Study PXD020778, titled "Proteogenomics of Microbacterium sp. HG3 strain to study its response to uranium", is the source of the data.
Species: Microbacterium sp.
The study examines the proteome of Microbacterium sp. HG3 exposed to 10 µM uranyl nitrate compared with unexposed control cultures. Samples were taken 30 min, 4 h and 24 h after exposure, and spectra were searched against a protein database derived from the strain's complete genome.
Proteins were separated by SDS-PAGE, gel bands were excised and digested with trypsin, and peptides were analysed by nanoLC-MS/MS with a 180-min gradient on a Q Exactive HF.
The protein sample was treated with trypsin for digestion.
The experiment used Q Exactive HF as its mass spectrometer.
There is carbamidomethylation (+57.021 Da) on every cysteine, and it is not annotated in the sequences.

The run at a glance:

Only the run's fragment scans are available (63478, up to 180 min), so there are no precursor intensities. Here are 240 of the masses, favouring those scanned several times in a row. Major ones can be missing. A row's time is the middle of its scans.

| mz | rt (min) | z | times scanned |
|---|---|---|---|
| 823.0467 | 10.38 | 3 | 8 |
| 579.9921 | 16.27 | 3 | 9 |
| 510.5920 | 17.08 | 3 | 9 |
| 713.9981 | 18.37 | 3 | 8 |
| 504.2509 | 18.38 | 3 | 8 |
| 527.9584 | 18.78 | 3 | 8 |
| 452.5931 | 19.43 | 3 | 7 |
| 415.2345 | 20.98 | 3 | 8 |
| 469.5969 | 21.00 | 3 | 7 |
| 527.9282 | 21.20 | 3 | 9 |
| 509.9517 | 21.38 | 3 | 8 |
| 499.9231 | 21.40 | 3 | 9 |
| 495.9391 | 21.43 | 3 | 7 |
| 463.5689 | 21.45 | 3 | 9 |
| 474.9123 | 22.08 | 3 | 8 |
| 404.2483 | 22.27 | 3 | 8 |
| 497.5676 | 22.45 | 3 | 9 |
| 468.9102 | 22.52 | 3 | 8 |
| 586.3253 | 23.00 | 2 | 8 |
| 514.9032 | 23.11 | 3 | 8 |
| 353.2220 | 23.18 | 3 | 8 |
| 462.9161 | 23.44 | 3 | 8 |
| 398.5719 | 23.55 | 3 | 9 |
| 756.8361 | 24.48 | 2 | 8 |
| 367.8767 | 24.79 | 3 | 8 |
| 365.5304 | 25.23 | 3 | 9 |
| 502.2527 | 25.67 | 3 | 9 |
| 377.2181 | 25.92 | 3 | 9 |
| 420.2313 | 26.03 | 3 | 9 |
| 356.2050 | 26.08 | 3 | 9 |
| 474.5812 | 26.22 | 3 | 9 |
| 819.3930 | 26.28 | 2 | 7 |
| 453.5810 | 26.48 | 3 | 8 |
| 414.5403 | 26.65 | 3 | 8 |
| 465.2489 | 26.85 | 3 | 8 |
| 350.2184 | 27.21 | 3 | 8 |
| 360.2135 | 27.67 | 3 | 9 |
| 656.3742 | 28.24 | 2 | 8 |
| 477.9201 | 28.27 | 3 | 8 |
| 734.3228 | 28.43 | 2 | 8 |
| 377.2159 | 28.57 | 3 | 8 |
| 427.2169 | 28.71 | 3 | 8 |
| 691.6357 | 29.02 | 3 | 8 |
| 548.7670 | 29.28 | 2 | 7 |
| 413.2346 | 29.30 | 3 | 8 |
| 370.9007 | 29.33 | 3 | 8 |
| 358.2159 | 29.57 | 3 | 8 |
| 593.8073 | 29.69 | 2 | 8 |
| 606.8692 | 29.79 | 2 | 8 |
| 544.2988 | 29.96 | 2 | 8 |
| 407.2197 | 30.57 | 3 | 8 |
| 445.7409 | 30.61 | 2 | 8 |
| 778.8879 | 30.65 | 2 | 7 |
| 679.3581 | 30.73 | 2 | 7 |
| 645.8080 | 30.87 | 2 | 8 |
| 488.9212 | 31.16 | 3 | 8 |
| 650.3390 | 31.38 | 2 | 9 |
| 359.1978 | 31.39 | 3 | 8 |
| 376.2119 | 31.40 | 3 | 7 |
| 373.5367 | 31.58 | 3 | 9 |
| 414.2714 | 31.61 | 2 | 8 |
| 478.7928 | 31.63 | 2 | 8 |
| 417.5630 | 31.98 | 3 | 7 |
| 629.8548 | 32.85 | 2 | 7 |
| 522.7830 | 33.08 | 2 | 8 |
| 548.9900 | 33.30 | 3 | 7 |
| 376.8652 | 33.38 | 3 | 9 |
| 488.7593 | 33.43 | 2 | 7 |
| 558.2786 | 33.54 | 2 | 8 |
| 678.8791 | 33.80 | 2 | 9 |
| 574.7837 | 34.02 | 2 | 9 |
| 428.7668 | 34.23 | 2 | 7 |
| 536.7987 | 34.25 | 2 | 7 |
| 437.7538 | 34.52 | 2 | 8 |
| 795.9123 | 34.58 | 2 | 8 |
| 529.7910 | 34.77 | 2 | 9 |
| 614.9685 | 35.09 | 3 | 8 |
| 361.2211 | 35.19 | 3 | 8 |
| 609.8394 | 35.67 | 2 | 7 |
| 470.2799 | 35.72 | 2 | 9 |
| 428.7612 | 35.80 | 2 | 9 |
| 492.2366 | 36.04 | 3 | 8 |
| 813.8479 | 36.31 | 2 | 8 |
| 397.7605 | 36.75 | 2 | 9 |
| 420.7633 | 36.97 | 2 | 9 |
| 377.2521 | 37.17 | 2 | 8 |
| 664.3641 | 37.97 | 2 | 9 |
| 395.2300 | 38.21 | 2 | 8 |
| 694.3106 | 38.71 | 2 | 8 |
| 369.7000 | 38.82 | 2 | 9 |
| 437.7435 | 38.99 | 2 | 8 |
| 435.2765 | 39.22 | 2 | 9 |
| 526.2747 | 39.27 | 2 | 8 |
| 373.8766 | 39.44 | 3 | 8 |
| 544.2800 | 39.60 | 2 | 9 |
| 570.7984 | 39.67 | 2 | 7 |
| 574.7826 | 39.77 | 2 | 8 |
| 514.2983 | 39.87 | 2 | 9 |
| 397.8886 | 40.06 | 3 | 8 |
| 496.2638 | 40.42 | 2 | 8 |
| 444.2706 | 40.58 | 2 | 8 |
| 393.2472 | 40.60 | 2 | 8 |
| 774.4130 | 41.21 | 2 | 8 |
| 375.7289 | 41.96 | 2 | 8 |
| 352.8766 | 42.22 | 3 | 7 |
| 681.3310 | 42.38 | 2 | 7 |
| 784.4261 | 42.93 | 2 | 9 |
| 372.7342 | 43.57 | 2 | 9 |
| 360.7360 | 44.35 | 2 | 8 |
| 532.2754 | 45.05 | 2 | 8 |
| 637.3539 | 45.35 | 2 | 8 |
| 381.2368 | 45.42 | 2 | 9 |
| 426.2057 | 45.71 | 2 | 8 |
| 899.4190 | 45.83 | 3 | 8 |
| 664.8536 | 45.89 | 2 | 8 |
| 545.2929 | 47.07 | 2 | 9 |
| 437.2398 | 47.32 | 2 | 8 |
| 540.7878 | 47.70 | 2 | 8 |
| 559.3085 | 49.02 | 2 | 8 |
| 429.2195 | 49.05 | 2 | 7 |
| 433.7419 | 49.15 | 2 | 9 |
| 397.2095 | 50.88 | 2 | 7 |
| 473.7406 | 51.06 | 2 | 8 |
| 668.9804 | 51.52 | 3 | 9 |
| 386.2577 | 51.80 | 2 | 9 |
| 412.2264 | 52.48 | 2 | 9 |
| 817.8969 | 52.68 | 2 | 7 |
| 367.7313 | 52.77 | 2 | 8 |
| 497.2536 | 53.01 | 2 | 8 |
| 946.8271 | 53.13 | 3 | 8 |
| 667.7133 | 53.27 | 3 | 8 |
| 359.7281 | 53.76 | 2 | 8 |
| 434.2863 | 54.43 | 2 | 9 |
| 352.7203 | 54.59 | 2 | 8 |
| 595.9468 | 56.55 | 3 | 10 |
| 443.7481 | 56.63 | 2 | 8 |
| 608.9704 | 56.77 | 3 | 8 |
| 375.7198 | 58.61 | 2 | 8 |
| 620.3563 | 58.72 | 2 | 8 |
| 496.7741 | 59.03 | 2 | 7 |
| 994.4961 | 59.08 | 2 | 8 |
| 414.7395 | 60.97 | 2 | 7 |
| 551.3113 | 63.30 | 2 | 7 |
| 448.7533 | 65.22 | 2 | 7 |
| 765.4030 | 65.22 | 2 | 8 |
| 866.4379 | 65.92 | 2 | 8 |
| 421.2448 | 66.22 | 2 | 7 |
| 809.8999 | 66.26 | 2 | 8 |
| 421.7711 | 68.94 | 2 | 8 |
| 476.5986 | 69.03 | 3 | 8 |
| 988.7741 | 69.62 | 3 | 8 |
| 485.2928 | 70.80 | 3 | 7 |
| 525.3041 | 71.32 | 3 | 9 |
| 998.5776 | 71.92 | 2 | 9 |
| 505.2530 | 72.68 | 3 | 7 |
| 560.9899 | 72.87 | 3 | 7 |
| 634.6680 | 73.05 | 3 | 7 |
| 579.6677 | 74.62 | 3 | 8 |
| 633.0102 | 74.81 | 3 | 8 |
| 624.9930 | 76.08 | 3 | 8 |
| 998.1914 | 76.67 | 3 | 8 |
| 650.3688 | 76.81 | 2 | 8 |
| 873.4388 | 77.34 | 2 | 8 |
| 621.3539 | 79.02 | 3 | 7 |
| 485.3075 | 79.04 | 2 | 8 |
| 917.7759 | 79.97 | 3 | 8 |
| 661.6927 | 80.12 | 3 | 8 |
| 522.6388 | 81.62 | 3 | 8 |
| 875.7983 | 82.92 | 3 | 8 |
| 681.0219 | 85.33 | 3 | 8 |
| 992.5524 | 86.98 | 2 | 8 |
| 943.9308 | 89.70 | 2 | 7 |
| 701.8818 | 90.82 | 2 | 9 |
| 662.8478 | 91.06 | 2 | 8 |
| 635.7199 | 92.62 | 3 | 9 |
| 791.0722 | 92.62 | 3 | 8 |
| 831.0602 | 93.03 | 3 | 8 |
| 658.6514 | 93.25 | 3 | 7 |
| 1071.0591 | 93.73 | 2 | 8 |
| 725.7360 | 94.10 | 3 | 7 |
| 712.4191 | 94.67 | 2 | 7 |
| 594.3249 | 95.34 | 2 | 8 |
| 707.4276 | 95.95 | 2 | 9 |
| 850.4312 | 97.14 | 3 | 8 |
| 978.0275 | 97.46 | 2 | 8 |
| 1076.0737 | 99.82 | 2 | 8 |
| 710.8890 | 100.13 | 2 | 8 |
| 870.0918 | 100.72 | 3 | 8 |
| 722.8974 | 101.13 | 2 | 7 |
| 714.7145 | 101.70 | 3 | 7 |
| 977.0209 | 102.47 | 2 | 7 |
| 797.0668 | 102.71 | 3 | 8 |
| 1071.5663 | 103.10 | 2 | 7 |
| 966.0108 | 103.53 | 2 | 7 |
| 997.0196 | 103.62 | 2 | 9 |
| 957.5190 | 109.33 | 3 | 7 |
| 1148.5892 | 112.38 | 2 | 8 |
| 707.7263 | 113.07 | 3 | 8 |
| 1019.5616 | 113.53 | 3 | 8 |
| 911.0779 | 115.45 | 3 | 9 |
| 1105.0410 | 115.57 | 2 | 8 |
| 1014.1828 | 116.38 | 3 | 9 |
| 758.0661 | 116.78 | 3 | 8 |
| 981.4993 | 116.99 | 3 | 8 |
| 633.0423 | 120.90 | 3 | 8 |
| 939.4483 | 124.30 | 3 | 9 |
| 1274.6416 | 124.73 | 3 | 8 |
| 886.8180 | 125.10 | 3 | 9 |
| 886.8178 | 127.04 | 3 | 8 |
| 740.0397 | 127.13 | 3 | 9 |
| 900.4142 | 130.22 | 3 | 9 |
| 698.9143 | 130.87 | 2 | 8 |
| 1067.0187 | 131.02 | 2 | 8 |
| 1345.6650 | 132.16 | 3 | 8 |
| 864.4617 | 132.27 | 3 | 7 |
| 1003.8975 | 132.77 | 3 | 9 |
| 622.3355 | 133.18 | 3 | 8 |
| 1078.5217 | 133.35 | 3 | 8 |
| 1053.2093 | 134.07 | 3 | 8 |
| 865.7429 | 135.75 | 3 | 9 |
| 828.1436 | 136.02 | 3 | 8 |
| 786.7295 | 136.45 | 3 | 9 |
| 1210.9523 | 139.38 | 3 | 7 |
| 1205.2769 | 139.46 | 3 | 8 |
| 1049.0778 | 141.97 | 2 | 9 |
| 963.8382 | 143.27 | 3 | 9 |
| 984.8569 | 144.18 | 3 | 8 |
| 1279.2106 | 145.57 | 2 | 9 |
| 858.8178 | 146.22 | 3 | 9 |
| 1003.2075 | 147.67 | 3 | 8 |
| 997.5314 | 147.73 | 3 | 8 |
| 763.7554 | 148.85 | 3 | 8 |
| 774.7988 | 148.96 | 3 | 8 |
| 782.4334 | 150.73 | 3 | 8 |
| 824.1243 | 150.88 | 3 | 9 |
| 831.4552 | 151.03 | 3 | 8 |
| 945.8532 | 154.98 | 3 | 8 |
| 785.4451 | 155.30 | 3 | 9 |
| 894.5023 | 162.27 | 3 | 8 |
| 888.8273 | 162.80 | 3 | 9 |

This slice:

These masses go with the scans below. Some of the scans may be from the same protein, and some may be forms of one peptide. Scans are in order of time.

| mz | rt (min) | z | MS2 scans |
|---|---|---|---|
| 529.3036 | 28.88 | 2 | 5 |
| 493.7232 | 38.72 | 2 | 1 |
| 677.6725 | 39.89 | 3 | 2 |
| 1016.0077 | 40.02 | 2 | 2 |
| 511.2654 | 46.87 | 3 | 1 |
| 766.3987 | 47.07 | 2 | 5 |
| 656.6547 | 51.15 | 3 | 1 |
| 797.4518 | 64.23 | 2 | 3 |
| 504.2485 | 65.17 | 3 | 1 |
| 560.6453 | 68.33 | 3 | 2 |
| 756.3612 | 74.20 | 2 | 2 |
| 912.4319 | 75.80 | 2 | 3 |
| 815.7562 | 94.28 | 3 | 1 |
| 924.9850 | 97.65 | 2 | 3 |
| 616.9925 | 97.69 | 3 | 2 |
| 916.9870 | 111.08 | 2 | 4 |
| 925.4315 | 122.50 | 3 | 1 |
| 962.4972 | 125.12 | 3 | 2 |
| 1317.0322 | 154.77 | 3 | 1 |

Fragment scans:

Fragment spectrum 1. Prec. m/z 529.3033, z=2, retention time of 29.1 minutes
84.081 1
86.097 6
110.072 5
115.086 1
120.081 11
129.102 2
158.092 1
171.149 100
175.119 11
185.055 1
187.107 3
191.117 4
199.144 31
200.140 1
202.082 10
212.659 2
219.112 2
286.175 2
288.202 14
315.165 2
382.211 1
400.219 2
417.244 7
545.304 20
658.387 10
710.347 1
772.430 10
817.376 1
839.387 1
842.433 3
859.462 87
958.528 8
Best match: VVSNIQEIR
Estimated confidence: firm
Also possible: none
Protein: Glutamine--fructose-6-phosphate transaminase (Isomerizing) (glmS, A0ACD4B807, Microbacterium maritypicum)
Annotated peaks:
m/z 175.119: y1
m/z 288.202: y2
m/z 417.244: y3
m/z 545.304: y4
m/z 658.387: y5
m/z 772.430: y6
m/z 859.462: y7
m/z 958.528: y8
m/z 199.144: b2
m/z 286.175: b3
m/z 400.219: b4
m/z 158.092: y1-NH3
m/z 842.433: y7-NH3
m/z 382.211: b4-H2O
m/z 171.149: a2
m/z 187.107: int. VS
m/z 202.082: int. SN
m/z 315.165: int. SNI
m/z 86.097: imm(L/I)

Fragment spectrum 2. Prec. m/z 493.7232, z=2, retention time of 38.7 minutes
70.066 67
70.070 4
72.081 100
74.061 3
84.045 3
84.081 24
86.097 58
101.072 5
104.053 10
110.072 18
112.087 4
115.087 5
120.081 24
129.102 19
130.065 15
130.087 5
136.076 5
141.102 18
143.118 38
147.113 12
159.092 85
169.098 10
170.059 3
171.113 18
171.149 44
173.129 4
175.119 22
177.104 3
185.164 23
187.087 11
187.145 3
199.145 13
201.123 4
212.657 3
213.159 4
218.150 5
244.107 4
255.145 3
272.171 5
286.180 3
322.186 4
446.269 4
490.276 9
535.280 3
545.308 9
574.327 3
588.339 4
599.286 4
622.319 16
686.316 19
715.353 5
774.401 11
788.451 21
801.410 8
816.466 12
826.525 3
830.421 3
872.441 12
Best match: GGWSSFM[Oxidation]AK
Estimated confidence: firm
Also possible: none
Protein: Glutamine--fructose-6-phosphate transaminase (Isomerizing) (glmS, A0ACD4B807, Microbacterium maritypicum)
Annotated peaks:
m/z 147.113: y1
m/z 218.150: y2
m/z 599.286: y5
m/z 686.316: y6
m/z 129.102: y1-H2O
m/z 130.087: y1-NH3
m/z 201.123: y2-NH3
m/z 622.319: y6-CH4SO
m/z 84.081: imm(K-NH3)
m/z 104.053: imm(M)
m/z 120.081: imm(F)
m/z 159.092: imm(W)

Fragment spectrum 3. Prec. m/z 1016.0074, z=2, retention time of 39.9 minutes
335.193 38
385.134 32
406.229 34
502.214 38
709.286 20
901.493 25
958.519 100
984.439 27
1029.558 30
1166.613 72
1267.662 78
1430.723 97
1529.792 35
Best match: ESDAVVYTHAGPEVAVASTK
Estimated confidence: good
Also possible: none
Protein: Glutamine--fructose-6-phosphate transaminase (Isomerizing) (glmS, A0ACD4B807, Microbacterium maritypicum)
Annotated peaks:
m/z 335.193: y3
m/z 406.229: y4
m/z 901.493: y9
m/z 958.519: y10
m/z 1029.558: y11
m/z 1166.613: y12
m/z 1267.662: y13
m/z 1430.723: y14
m/z 1529.792: y15
m/z 502.214: b5
m/z 385.134: b4-H2O
m/z 984.439: b9-H2O

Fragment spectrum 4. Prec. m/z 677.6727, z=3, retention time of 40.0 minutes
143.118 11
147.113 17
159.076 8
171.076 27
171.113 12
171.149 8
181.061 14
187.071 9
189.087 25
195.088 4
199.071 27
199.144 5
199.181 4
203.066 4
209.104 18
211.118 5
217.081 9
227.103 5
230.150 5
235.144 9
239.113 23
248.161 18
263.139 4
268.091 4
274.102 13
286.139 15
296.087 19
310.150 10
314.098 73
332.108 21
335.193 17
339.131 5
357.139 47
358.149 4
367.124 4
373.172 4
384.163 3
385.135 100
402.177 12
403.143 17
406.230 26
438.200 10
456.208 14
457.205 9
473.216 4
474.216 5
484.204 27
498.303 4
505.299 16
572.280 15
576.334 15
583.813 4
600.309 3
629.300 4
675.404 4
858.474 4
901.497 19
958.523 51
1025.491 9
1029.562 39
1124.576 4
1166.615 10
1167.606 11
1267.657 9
Same neutral mass as scan 3, in a different charge state and at about the same time. Recurring here: that scan's y3, y4, y9, y10, y11, y12 and y13.
Best match: ESDAVVYTHAGPEVAVASTK
Estimated confidence: firm
Also possible: none
Protein: Glutamine--fructose-6-phosphate transaminase (Isomerizing) (glmS, A0ACD4B807, Microbacterium maritypicum)
Annotated peaks:
m/z 147.113: y1
m/z 248.161: y2
m/z 335.193: y3
m/z 406.230: y4
m/z 505.299: y5
m/z 576.334: y6
m/z 675.404: y7
m/z 901.497: y9
m/z 958.523: y10
m/z 1029.562: y11
m/z 1166.615: y12
m/z 583.813: y12++
m/z 1267.657: y13
m/z 217.081: b2
m/z 332.108: b3
m/z 403.143: b4
m/z 230.150: y2-H2O
m/z 199.071: b2-H2O
m/z 314.098: b3-H2O
m/z 385.135: b4-H2O
m/z 484.204: b5-H2O
m/z 189.087: a2
m/z 143.118: int. AV-CO
m/z 159.076: int. AS
m/z 171.113: int. AV
m/z 171.149: int. VV-CO
m/z 187.071: int. DA
m/z 199.144: int. VV
m/z 203.066: int. SD
m/z 209.104: int. HA
m/z 211.118: int. TH-CO
m/z 227.103: int. PE
m/z 235.144: int. VY-CO
m/z 239.113: int. TH
m/z 263.139: int. VY
m/z 274.102: int. SDA
m/z 286.139: int. DAV
m/z 310.150: int. THA
m/z 373.172: int. SDAV
m/z 402.177: int. YTH
m/z 473.216: int. YTHA

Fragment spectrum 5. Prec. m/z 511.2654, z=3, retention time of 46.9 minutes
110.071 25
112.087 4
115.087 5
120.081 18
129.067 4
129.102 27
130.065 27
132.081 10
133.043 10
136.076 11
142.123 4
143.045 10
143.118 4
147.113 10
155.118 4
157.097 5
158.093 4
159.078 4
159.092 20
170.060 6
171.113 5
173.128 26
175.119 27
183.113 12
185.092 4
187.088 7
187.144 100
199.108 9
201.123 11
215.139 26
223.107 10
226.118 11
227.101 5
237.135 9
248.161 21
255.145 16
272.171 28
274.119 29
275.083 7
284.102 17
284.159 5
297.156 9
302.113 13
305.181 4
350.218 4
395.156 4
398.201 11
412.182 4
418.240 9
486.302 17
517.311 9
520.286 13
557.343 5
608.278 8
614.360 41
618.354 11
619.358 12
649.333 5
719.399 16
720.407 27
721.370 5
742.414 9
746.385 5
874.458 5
Best match: TLSICNTQGATIPR
Estimated confidence: good
Also possible: none
Protein: a variant or close relative of Glutamine--fructose-6-phosphate transaminase (Isomerizing) (glmS, A0ACD4B807, Microbacterium maritypicum)
Annotated peaks:
m/z 175.119: y1
m/z 272.171: y2
m/z 486.302: y4
m/z 557.343: y5
m/z 614.360: y6
m/z 742.414: y7
m/z 215.139: b2
m/z 158.093: y1-NH3
m/z 255.145: y2-NH3
m/z 284.159: b3-H2O
m/z 187.144: a2
m/z 112.087: imm(R-NH3)
m/z 133.043: imm(C(cam))
Probably mixed in: VHLYDGTPETFPR [z=3] - b2 237.135, b3 350.218, y4 520.286, y5 649.333, y6 746.385

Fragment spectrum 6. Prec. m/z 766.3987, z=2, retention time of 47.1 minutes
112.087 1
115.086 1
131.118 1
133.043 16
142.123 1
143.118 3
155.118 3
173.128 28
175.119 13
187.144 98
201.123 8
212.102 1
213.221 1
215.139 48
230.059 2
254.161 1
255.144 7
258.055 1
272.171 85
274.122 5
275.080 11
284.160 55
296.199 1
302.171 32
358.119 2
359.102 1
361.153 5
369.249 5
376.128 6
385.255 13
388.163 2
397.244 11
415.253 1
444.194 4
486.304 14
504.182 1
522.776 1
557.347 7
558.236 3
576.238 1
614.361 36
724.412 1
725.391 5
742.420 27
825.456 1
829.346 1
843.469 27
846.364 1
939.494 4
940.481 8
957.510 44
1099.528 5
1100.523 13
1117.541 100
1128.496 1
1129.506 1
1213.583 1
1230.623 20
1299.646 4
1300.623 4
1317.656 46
Same neutral mass as scan 5, at another charge and at about the same time. Recurring here: that scan's b2, y1, y2, y4, y6 and y7.
Best match: TLSICNTQGATIPR
Estimated confidence: firm
Also possible: none
Protein: a variant or close relative of Glutamine--fructose-6-phosphate transaminase (Isomerizing) (glmS, A0ACD4B807, Microbacterium maritypicum)
Annotated peaks:
m/z 175.119: y1
m/z 272.171: y2
m/z 385.255: y3
m/z 486.304: y4
m/z 614.361: y6
m/z 742.420: y7
m/z 843.469: y8
m/z 957.510: y9
m/z 1117.541: y10
m/z 1230.623: y11
m/z 1317.656: y12
m/z 215.139: b2
m/z 302.171: b3
m/z 415.253: b4
m/z 254.161: y2-H2O
m/z 255.144: y2-NH3
m/z 724.412: y7-H2O
m/z 725.391: y7-NH3
m/z 825.456: y8-H2O
m/z 939.494: y9-H2O
m/z 940.481: y9-NH3
m/z 1099.528: y10-H2O
m/z 1100.523: y10-NH3
m/z 1299.646: y12-H2O
m/z 1300.623: y12-NH3
m/z 284.160: b3-H2O
m/z 397.244: b4-H2O
m/z 187.144: a2
m/z 173.128: int. LS-CO
m/z 201.123: int. LS
m/z 274.122: int. IC
m/z 275.080: int. CN
m/z 358.119: int. CNT-H2O
m/z 361.153: int. SIC
m/z 376.128: int. CNT
m/z 388.163: int. ICN
m/z 112.087: imm(R-NH3)
m/z 133.043: imm(C(cam))

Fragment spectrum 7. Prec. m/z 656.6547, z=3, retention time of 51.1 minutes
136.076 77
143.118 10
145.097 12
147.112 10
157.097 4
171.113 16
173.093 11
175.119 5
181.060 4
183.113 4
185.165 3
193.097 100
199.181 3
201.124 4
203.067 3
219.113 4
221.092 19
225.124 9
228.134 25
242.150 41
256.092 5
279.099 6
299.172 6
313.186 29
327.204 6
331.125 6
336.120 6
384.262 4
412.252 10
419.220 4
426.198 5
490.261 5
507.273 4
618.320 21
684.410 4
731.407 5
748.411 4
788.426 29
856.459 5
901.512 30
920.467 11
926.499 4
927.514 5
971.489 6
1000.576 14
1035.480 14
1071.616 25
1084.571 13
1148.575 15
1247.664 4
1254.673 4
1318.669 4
Best match: GYDSAGVAVIDGDGALGM[Oxidation]RK
Estimated confidence: firm
Also possible: none
Protein: Glutamine--fructose-6-phosphate transaminase (Isomerizing) (glmS, A0ACD4B807, Microbacterium maritypicum)
Annotated peaks:
m/z 147.112: y1
m/z 507.273: y4
m/z 748.411: y7
m/z 920.467: y9
m/z 1035.480: y10
m/z 1148.575: y11
m/z 1247.664: y12
m/z 1318.669: y13
m/z 221.092: b2
m/z 336.120: b3
m/z 856.459: y9-CH4SO
m/z 971.489: y10-CH4SO
m/z 1084.571: y11-CH4SO
m/z 193.097: a2
m/z 228.134: int. AGV
m/z 242.150: int. GAL
m/z 299.172: int. AGVA
m/z 327.204: int. GVAV
m/z 331.125: int. DSAG
m/z 136.076: imm(Y)

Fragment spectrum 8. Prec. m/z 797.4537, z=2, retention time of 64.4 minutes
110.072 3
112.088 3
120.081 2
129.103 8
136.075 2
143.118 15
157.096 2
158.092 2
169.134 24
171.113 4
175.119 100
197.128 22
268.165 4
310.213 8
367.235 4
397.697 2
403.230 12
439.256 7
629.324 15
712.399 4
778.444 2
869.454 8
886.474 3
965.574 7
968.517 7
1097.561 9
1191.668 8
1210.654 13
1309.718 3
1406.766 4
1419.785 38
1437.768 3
Best match: GIPVLEVTRPELDR
Estimated confidence: firm
Also possible: none
Protein: a variant or close relative of 23S rRNA (Guanosine(2251)-2'-O)-methyltransferase RlmB (rlmB, A0ACD4B478, Microbacterium maritypicum)
Annotated peaks:
m/z 175.119: y1
m/z 403.230: y3
m/z 629.324: y5
m/z 886.474: y7
m/z 712.399: y12++
m/z 171.113: b2
m/z 268.165: b3
m/z 367.235: b4
m/z 965.574: b9
m/z 1191.668: b11
m/z 1419.785: b13
m/z 158.092: y1-NH3
m/z 869.454: y7-NH3
m/z 968.517: y8-NH3
m/z 1097.561: y9-NH3
m/z 1210.654: y10-NH3
m/z 1309.718: y11-NH3
m/z 1406.766: y12-NH3
m/z 143.118: a2
m/z 169.134: int. PV-CO
m/z 197.128: int. PV
m/z 310.213: int. IPV
m/z 439.256: int. PVLE
m/z 112.088: imm(R-NH3)

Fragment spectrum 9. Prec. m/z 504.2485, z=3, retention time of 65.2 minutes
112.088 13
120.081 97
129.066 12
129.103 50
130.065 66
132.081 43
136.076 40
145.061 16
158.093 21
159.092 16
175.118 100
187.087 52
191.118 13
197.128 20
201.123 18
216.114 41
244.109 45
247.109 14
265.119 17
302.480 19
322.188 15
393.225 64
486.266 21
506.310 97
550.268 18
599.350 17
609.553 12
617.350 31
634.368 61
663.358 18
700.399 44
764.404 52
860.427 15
Best match: EYAGNGGDLQLAFR
Estimated confidence: good
Also possible: none
Protein: Glutamine--fructose-6-phosphate transaminase (Isomerizing) (glmS, A0ACD4B807, Microbacterium maritypicum)
Annotated peaks:
m/z 175.118: y1
m/z 322.188: y2
m/z 393.225: y3
m/z 506.310: y4
m/z 634.368: y5
m/z 158.093: y1-NH3
m/z 265.119: a2
m/z 129.066: int. AG
m/z 112.088: imm(R-NH3)
m/z 120.081: imm(F)
m/z 136.076: imm(Y)

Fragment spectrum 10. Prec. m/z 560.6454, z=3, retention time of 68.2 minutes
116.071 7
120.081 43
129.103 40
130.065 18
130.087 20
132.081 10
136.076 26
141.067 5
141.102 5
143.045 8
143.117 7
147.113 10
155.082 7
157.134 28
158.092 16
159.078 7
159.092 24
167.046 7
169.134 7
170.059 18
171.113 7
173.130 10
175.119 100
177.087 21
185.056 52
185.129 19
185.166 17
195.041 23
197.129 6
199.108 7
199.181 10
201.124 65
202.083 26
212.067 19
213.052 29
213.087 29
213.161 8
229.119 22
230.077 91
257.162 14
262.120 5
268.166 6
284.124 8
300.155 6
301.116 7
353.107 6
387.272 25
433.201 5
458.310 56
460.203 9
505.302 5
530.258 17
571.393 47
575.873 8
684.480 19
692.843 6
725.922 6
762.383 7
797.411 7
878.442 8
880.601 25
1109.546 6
Best match: DNANDNRPVLLAIVR
Estimated confidence: firm
Also possible: none
Annotated peaks:
m/z 175.119: y1
m/z 387.272: y3
m/z 458.310: y4
m/z 571.393: y5
m/z 684.480: y6
m/z 880.601: y8
m/z 575.873: y10++
m/z 725.922: y13++
m/z 230.077: b2
m/z 301.116: b3
m/z 1109.546: b10
m/z 158.092: y1-NH3
m/z 257.162: y2-NH3
m/z 212.067: b2-H2O
m/z 213.052: b2-NH3
m/z 202.083: a2
m/z 157.134: int. LA-CO
m/z 169.134: int. PV-CO
m/z 185.129: int. LA
m/z 185.166: int. VL-CO
m/z 197.129: int. PV
m/z 213.161: int. VL

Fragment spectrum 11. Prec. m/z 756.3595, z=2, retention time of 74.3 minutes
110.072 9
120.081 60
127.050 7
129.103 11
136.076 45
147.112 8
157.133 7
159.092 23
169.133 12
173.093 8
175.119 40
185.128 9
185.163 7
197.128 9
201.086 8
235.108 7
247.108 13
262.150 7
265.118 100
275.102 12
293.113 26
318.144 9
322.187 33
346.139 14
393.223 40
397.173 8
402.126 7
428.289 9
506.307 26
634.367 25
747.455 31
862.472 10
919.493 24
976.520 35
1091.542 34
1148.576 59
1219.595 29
Relative to scan 9, this peptide measures about 0.98 Da heavier. The peaks in common include scan 9's y1, y2, y3, y4 and y5.
Best match: EYAGN[Deamidated]GGDLQLAFR
Estimated confidence: firm
Also possible: none
Protein: Glutamine--fructose-6-phosphate transaminase (Isomerizing) (glmS, A0ACD4B807, Microbacterium maritypicum)
Annotated peaks:
m/z 175.119: y1
m/z 322.187: y2
m/z 393.223: y3
m/z 506.307: y4
m/z 634.367: y5
m/z 747.455: y6
m/z 862.472: y7
m/z 919.493: y8
m/z 976.520: y9
m/z 1091.542: y10
m/z 1148.576: y11
m/z 1219.595: y12
m/z 293.113: b2
m/z 275.102: b2-H2O
m/z 346.139: b3-H2O
m/z 265.118: a2
m/z 157.133: int. LA-CO
m/z 185.128: int. LA
m/z 235.108: int. YA
m/z 120.081: imm(F)
m/z 136.076: imm(Y)

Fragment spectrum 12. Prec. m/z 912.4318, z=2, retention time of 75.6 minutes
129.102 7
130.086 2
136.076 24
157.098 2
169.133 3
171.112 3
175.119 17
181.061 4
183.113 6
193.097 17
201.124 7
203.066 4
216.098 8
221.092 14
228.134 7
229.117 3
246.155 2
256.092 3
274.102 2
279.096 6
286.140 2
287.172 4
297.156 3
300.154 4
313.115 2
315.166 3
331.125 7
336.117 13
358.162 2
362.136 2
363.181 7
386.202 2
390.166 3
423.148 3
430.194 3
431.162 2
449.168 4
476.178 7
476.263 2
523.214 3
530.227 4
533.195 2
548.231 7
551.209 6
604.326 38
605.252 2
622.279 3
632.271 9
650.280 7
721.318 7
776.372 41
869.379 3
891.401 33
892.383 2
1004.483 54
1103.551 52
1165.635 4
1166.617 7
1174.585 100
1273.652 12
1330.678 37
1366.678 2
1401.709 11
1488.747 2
Against scan 7, the neutral mass is about 144.09 Da lighter. Recurring here: that scan's b2 and b3. Shifted by that mass: that scan's y4 to 363.181 (y3 here), y7 to 604.326 (y6 here), y9 to 776.372 (y8 here), y10 to 891.401 (y9 here), y11 to 1004.483 (y10 here).
Best match: GYDSAGVAVIDGDGALGMR
Estimated confidence: firm
Also possible: none
Protein: Glutamine--fructose-6-phosphate transaminase (Isomerizing) (glmS, A0ACD4B807, Microbacterium maritypicum)
Annotated peaks:
m/z 175.119: y1
m/z 363.181: y3
m/z 476.263: y4
m/z 604.326: y6
m/z 776.372: y8
m/z 891.401: y9
m/z 1004.483: y10
m/z 1103.551: y11
m/z 1174.585: y12
m/z 1273.652: y13
m/z 1330.678: y14
m/z 1401.709: y15
m/z 1488.747: y16
m/z 221.092: b2
m/z 336.117: b3
m/z 423.148: b4
m/z 551.209: b6
m/z 650.280: b7
m/z 721.318: b8
m/z 476.178: b5-H2O
m/z 533.195: b6-H2O
m/z 632.271: b7-H2O
m/z 193.097: a2
m/z 523.214: a6
m/z 622.279: a7
m/z 129.102: int. GV-CO
m/z 157.098: int. GV
m/z 171.112: int. VA
m/z 201.124: int. ID-CO
m/z 203.066: int. DS
m/z 216.098: int. SAG
m/z 228.134: int. AGV
m/z 229.117: int. ID
m/z 256.092: int. DSA-H2O
m/z 274.102: int. DSA
m/z 279.096: int. YD
m/z 286.140: int. IDG
m/z 315.166: int. SAGV
m/z 331.125: int. DSAG
m/z 136.076: imm(Y)

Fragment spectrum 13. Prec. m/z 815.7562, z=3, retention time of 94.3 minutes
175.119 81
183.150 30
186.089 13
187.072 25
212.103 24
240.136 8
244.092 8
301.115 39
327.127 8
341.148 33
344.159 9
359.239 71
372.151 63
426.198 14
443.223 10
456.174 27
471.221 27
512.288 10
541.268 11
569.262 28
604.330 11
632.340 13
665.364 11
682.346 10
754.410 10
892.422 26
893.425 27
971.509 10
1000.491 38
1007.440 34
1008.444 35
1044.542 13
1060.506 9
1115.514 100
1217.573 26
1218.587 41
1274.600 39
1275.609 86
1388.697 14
Best match: RAGNIIEMDDLREWLGTDALR via the M+1 peak
Estimated confidence: good
Also possible: none
Annotated peaks:
m/z 175.119: y1
m/z 359.239: y3
m/z 632.340: y6
m/z 665.364: y11++
m/z 512.288: b5
m/z 754.410: b7
m/z 1000.491: b9
m/z 1115.514: b10

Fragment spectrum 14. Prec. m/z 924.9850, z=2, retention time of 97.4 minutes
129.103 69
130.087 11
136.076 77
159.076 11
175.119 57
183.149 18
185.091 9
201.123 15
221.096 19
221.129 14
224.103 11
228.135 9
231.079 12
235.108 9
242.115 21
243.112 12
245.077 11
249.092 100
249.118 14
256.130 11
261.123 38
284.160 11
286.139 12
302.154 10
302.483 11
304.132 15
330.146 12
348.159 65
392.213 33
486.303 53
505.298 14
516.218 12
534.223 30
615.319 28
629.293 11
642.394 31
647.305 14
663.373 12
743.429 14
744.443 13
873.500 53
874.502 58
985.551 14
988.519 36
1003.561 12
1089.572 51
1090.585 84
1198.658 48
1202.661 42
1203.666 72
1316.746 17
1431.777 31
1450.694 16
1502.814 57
Best match: M[Oxidation]TVADIISEPLSAIGTSK
Estimated confidence: firm
Also possible: none
Annotated peaks:
m/z 392.213: y4
m/z 505.298: y5
m/z 663.373: y7
m/z 873.500: y9
m/z 1089.572: y11
m/z 1202.661: y12
m/z 249.092: b2
m/z 348.159: b3
m/z 534.223: b5
m/z 647.305: b6
m/z 129.103: y1-H2O
m/z 130.087: y1-NH3
m/z 185.091: b2-CH4SO
m/z 231.079: b2-H2O
m/z 284.160: b3-CH4SO
m/z 330.146: b3-H2O
m/z 516.218: b5-H2O
m/z 629.293: b6-H2O
m/z 221.096: a2
m/z 286.139: int. VAD
m/z 874.502: y9 isotope

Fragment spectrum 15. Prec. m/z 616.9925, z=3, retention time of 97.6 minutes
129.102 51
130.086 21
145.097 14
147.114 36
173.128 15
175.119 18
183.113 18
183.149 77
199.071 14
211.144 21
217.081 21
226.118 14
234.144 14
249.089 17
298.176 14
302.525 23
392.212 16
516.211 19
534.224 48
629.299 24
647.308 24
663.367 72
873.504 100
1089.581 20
The same neutral mass as scan 14, in a different charge state and at about the same time. Shared peaks include that scan's b2, b5, b6, y4, y7, y9 and y11.
Best match: M[Oxidation]TVADIISEPLSAIGTSK
Estimated confidence: firm
Also possible: none
Annotated peaks:
m/z 147.114: y1
m/z 234.144: y2
m/z 392.212: y4
m/z 663.367: y7
m/z 873.504: y9
m/z 1089.581: y11
m/z 249.089: b2
m/z 534.224: b5
m/z 647.308: b6
m/z 129.102: y1-H2O
m/z 130.086: y1-NH3
m/z 516.211: b5-H2O
m/z 629.299: b6-H2O
m/z 183.149: int. PL-CO
m/z 199.071: int. SE-H2O
m/z 211.144: int. PL
m/z 217.081: int. SE
m/z 298.176: int. PLS

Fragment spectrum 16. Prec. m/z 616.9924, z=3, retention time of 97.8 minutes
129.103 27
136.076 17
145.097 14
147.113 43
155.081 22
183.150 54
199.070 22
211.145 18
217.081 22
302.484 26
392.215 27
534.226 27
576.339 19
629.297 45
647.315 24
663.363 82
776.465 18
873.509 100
The same neutral mass as scan 14, at another charge and at about the same time. Recurring here: scan 14's b5, b6, y4, y7 and y9.
Best match: M[Oxidation]TVADIISEPLSAIGTSK
Estimated confidence: good
Also possible: none
Annotated peaks:
m/z 147.113: y1
m/z 392.215: y4
m/z 576.339: y6
m/z 663.363: y7
m/z 776.465: y8
m/z 873.509: y9
m/z 534.226: b5
m/z 647.315: b6
m/z 129.103: y1-H2O
m/z 629.297: b6-H2O
m/z 183.150: int. PL-CO
m/z 211.145: int. PL
m/z 217.081: int. SE

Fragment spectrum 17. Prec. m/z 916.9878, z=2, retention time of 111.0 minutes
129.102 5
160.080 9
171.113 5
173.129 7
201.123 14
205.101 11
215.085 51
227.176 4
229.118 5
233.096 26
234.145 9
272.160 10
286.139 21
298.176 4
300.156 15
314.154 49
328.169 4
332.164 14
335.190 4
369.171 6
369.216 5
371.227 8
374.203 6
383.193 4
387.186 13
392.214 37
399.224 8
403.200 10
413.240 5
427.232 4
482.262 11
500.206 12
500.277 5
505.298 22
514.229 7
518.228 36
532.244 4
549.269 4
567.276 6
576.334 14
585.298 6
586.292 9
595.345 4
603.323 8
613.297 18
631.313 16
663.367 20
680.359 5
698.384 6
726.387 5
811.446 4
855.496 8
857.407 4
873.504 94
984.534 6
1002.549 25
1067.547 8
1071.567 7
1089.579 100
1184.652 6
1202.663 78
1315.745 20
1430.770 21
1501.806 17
Against scan 16, this peptide measures about 15.99 Da lighter. Shared peaks include that scan's y4, y6, y7 and y9. Moved by the same mass: that scan's b5 to 518.228, b6 to 631.313.
Best match: MTVADIISEPLSAIGTSK
Estimated confidence: firm
Also possible: none
Annotated peaks:
m/z 234.145: y2
m/z 335.190: y3
m/z 392.214: y4
m/z 505.298: y5
m/z 576.334: y6
m/z 663.367: y7
m/z 873.504: y9
m/z 1002.549: y10
m/z 1089.579: y11
m/z 1202.663: y12
m/z 1315.745: y13
m/z 1430.770: y14
m/z 1501.806: y15
m/z 233.096: b2
m/z 332.164: b3
m/z 403.200: b4
m/z 518.228: b5
m/z 631.313: b6
m/z 129.102: y1-H2O
m/z 374.203: y4-H2O
m/z 855.496: y9-H2O
m/z 984.534: y10-H2O
m/z 1071.567: y11-H2O
m/z 1184.652: y12-H2O
m/z 215.085: b2-H2O
m/z 314.154: b3-H2O
m/z 613.297: b6-H2O
m/z 726.387: b7-H2O
m/z 205.101: a2
m/z 171.113: int. VA
m/z 173.129: int. TV-CO
m/z 201.123: int. TV
m/z 227.176: int. II
m/z 229.118: int. DI
m/z 272.160: int. TVA
m/z 286.139: int. VAD
m/z 298.176: int. PLS
m/z 300.156: int. ADI
m/z 369.216: int. PLSA
m/z 387.186: int. TVAD
m/z 399.224: int. VADI
m/z 413.240: int. ADII

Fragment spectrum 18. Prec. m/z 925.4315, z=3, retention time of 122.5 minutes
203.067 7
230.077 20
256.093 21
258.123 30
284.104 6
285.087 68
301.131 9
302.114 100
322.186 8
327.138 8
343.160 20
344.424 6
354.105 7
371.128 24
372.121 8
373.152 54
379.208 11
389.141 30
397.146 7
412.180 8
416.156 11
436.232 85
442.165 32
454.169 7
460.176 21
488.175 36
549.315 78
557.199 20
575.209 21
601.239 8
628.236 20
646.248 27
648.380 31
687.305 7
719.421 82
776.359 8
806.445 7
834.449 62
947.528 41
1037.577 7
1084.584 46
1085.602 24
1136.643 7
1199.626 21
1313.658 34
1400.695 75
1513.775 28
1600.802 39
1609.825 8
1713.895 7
Best match: DAWDSAWNDLSLSNDHLDAVIGGFR
Estimated confidence: good
Also possible: none
Annotated peaks:
m/z 322.186: y2
m/z 379.208: y3
m/z 436.232: y4
m/z 549.315: y5
m/z 648.380: y6
m/z 719.421: y7
m/z 834.449: y8
m/z 947.528: y9
m/z 1084.584: y10
m/z 1199.626: y11
m/z 1313.658: y12
m/z 1400.695: y13
m/z 1513.775: y14
m/z 1600.802: y15
m/z 1713.895: y16
m/z 373.152: b3
m/z 488.175: b4
m/z 575.209: b5
m/z 646.248: b6
m/z 557.199: b5-H2O
m/z 628.236: b6-H2O
m/z 203.067: int. DS
m/z 230.077: int. ND
m/z 258.123: int. AW
m/z 301.131: int. WN
m/z 302.114: int. WD
m/z 343.160: int. NDL
m/z 416.156: int. WND
m/z 454.169: int. SNDH

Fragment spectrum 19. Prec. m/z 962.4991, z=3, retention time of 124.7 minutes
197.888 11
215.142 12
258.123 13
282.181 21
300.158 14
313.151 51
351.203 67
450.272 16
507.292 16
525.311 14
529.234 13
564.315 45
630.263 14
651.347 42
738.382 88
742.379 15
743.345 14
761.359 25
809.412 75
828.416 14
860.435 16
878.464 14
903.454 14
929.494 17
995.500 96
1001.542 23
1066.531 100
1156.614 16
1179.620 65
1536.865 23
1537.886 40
Best match: not identified
Part of the spectrum fits: STFNNTIVSITDPSGAVIAWASSGGVGFK [z=3] - y3 351.203, y4 450.272, y5 507.292, y6 564.315, y7 651.347, y8 738.382, y9 809.412, y10 995.500, y11 1066.531, y12 1179.620

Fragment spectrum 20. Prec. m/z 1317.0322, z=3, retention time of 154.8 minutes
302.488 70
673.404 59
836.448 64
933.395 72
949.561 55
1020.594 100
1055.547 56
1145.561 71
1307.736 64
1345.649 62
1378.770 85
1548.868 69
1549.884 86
Best match: LVSETCDQIVSIPISAATESLNAGIATSVALYQVASLR via the M+1 peak
Estimated confidence: good
Also possible: none
Protein: 23S rRNA (Guanosine(2251)-2'-O)-methyltransferase RlmB (rlmB, A0ACD4B478, Microbacterium maritypicum)
Annotated peaks:
m/z 673.404: y6
m/z 836.448: y7
m/z 949.561: y8
m/z 1020.594: y9
m/z 1307.736: y12
m/z 1378.770: y13
m/z 1548.868: y15
m/z 933.395: b8
m/z 1145.561: b10
m/z 1345.649: b12
m/z 1549.884: y15 isotope

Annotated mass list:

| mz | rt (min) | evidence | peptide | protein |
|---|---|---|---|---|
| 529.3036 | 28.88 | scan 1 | VVSNIQEIR | glmS |
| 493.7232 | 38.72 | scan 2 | GGWSSFM[Oxidation]AK | glmS |
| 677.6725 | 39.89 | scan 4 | ESDAVVYTHAGPEVAVASTK | glmS |
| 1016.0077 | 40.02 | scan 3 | ESDAVVYTHAGPEVAVASTK | glmS |
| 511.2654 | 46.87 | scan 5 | TLSICNTQGATIPR | a variant or close relative of glmS |
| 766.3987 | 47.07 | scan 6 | TLSICNTQGATIPR | a variant or close relative of glmS |
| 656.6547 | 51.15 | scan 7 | GYDSAGVAVIDGDGALGM[Oxidation]RK | glmS |
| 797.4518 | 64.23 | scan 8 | GIPVLEVTRPELDR | a variant or close relative of rlmB |
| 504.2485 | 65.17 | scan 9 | EYAGNGGDLQLAFR | glmS |
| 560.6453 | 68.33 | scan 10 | DNANDNRPVLLAIVR | - |
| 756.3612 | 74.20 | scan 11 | EYAGN[Deamidated]GGDLQLAFR | glmS |
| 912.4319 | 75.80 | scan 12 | GYDSAGVAVIDGDGALGMR | glmS |
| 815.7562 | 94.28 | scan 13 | RAGNIIEMDDLREWLGTDALR via the M+1 peak | - |
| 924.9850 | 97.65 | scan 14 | M[Oxidation]TVADIISEPLSAIGTSK | - |
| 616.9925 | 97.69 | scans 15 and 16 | M[Oxidation]TVADIISEPLSAIGTSK | - |
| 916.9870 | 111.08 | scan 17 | MTVADIISEPLSAIGTSK | - |
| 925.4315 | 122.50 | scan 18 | DAWDSAWNDLSLSNDHLDAVIGGFR | - |
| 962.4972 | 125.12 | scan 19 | unassigned | - |
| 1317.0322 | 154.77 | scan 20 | LVSETCDQIVSIPISAATESLNAGIATSVALYQVASLR via the M+1 peak | rlmB |

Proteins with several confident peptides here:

- Scans 1, 2, 3, 4, 5, 6, 7, 9, 11 and 12: 7 peptides of Glutamine--fructose-6-phosphate transaminase (Isomerizing) (glmS, A0ACD4B807, Microbacterium maritypicum) or of its close relatives.
- Scans 8 and 20: 2 peptides of 23S rRNA (Guanosine(2251)-2'-O)-methyltransferase RlmB (rlmB, A0ACD4B478, Microbacterium maritypicum) or of its close relatives.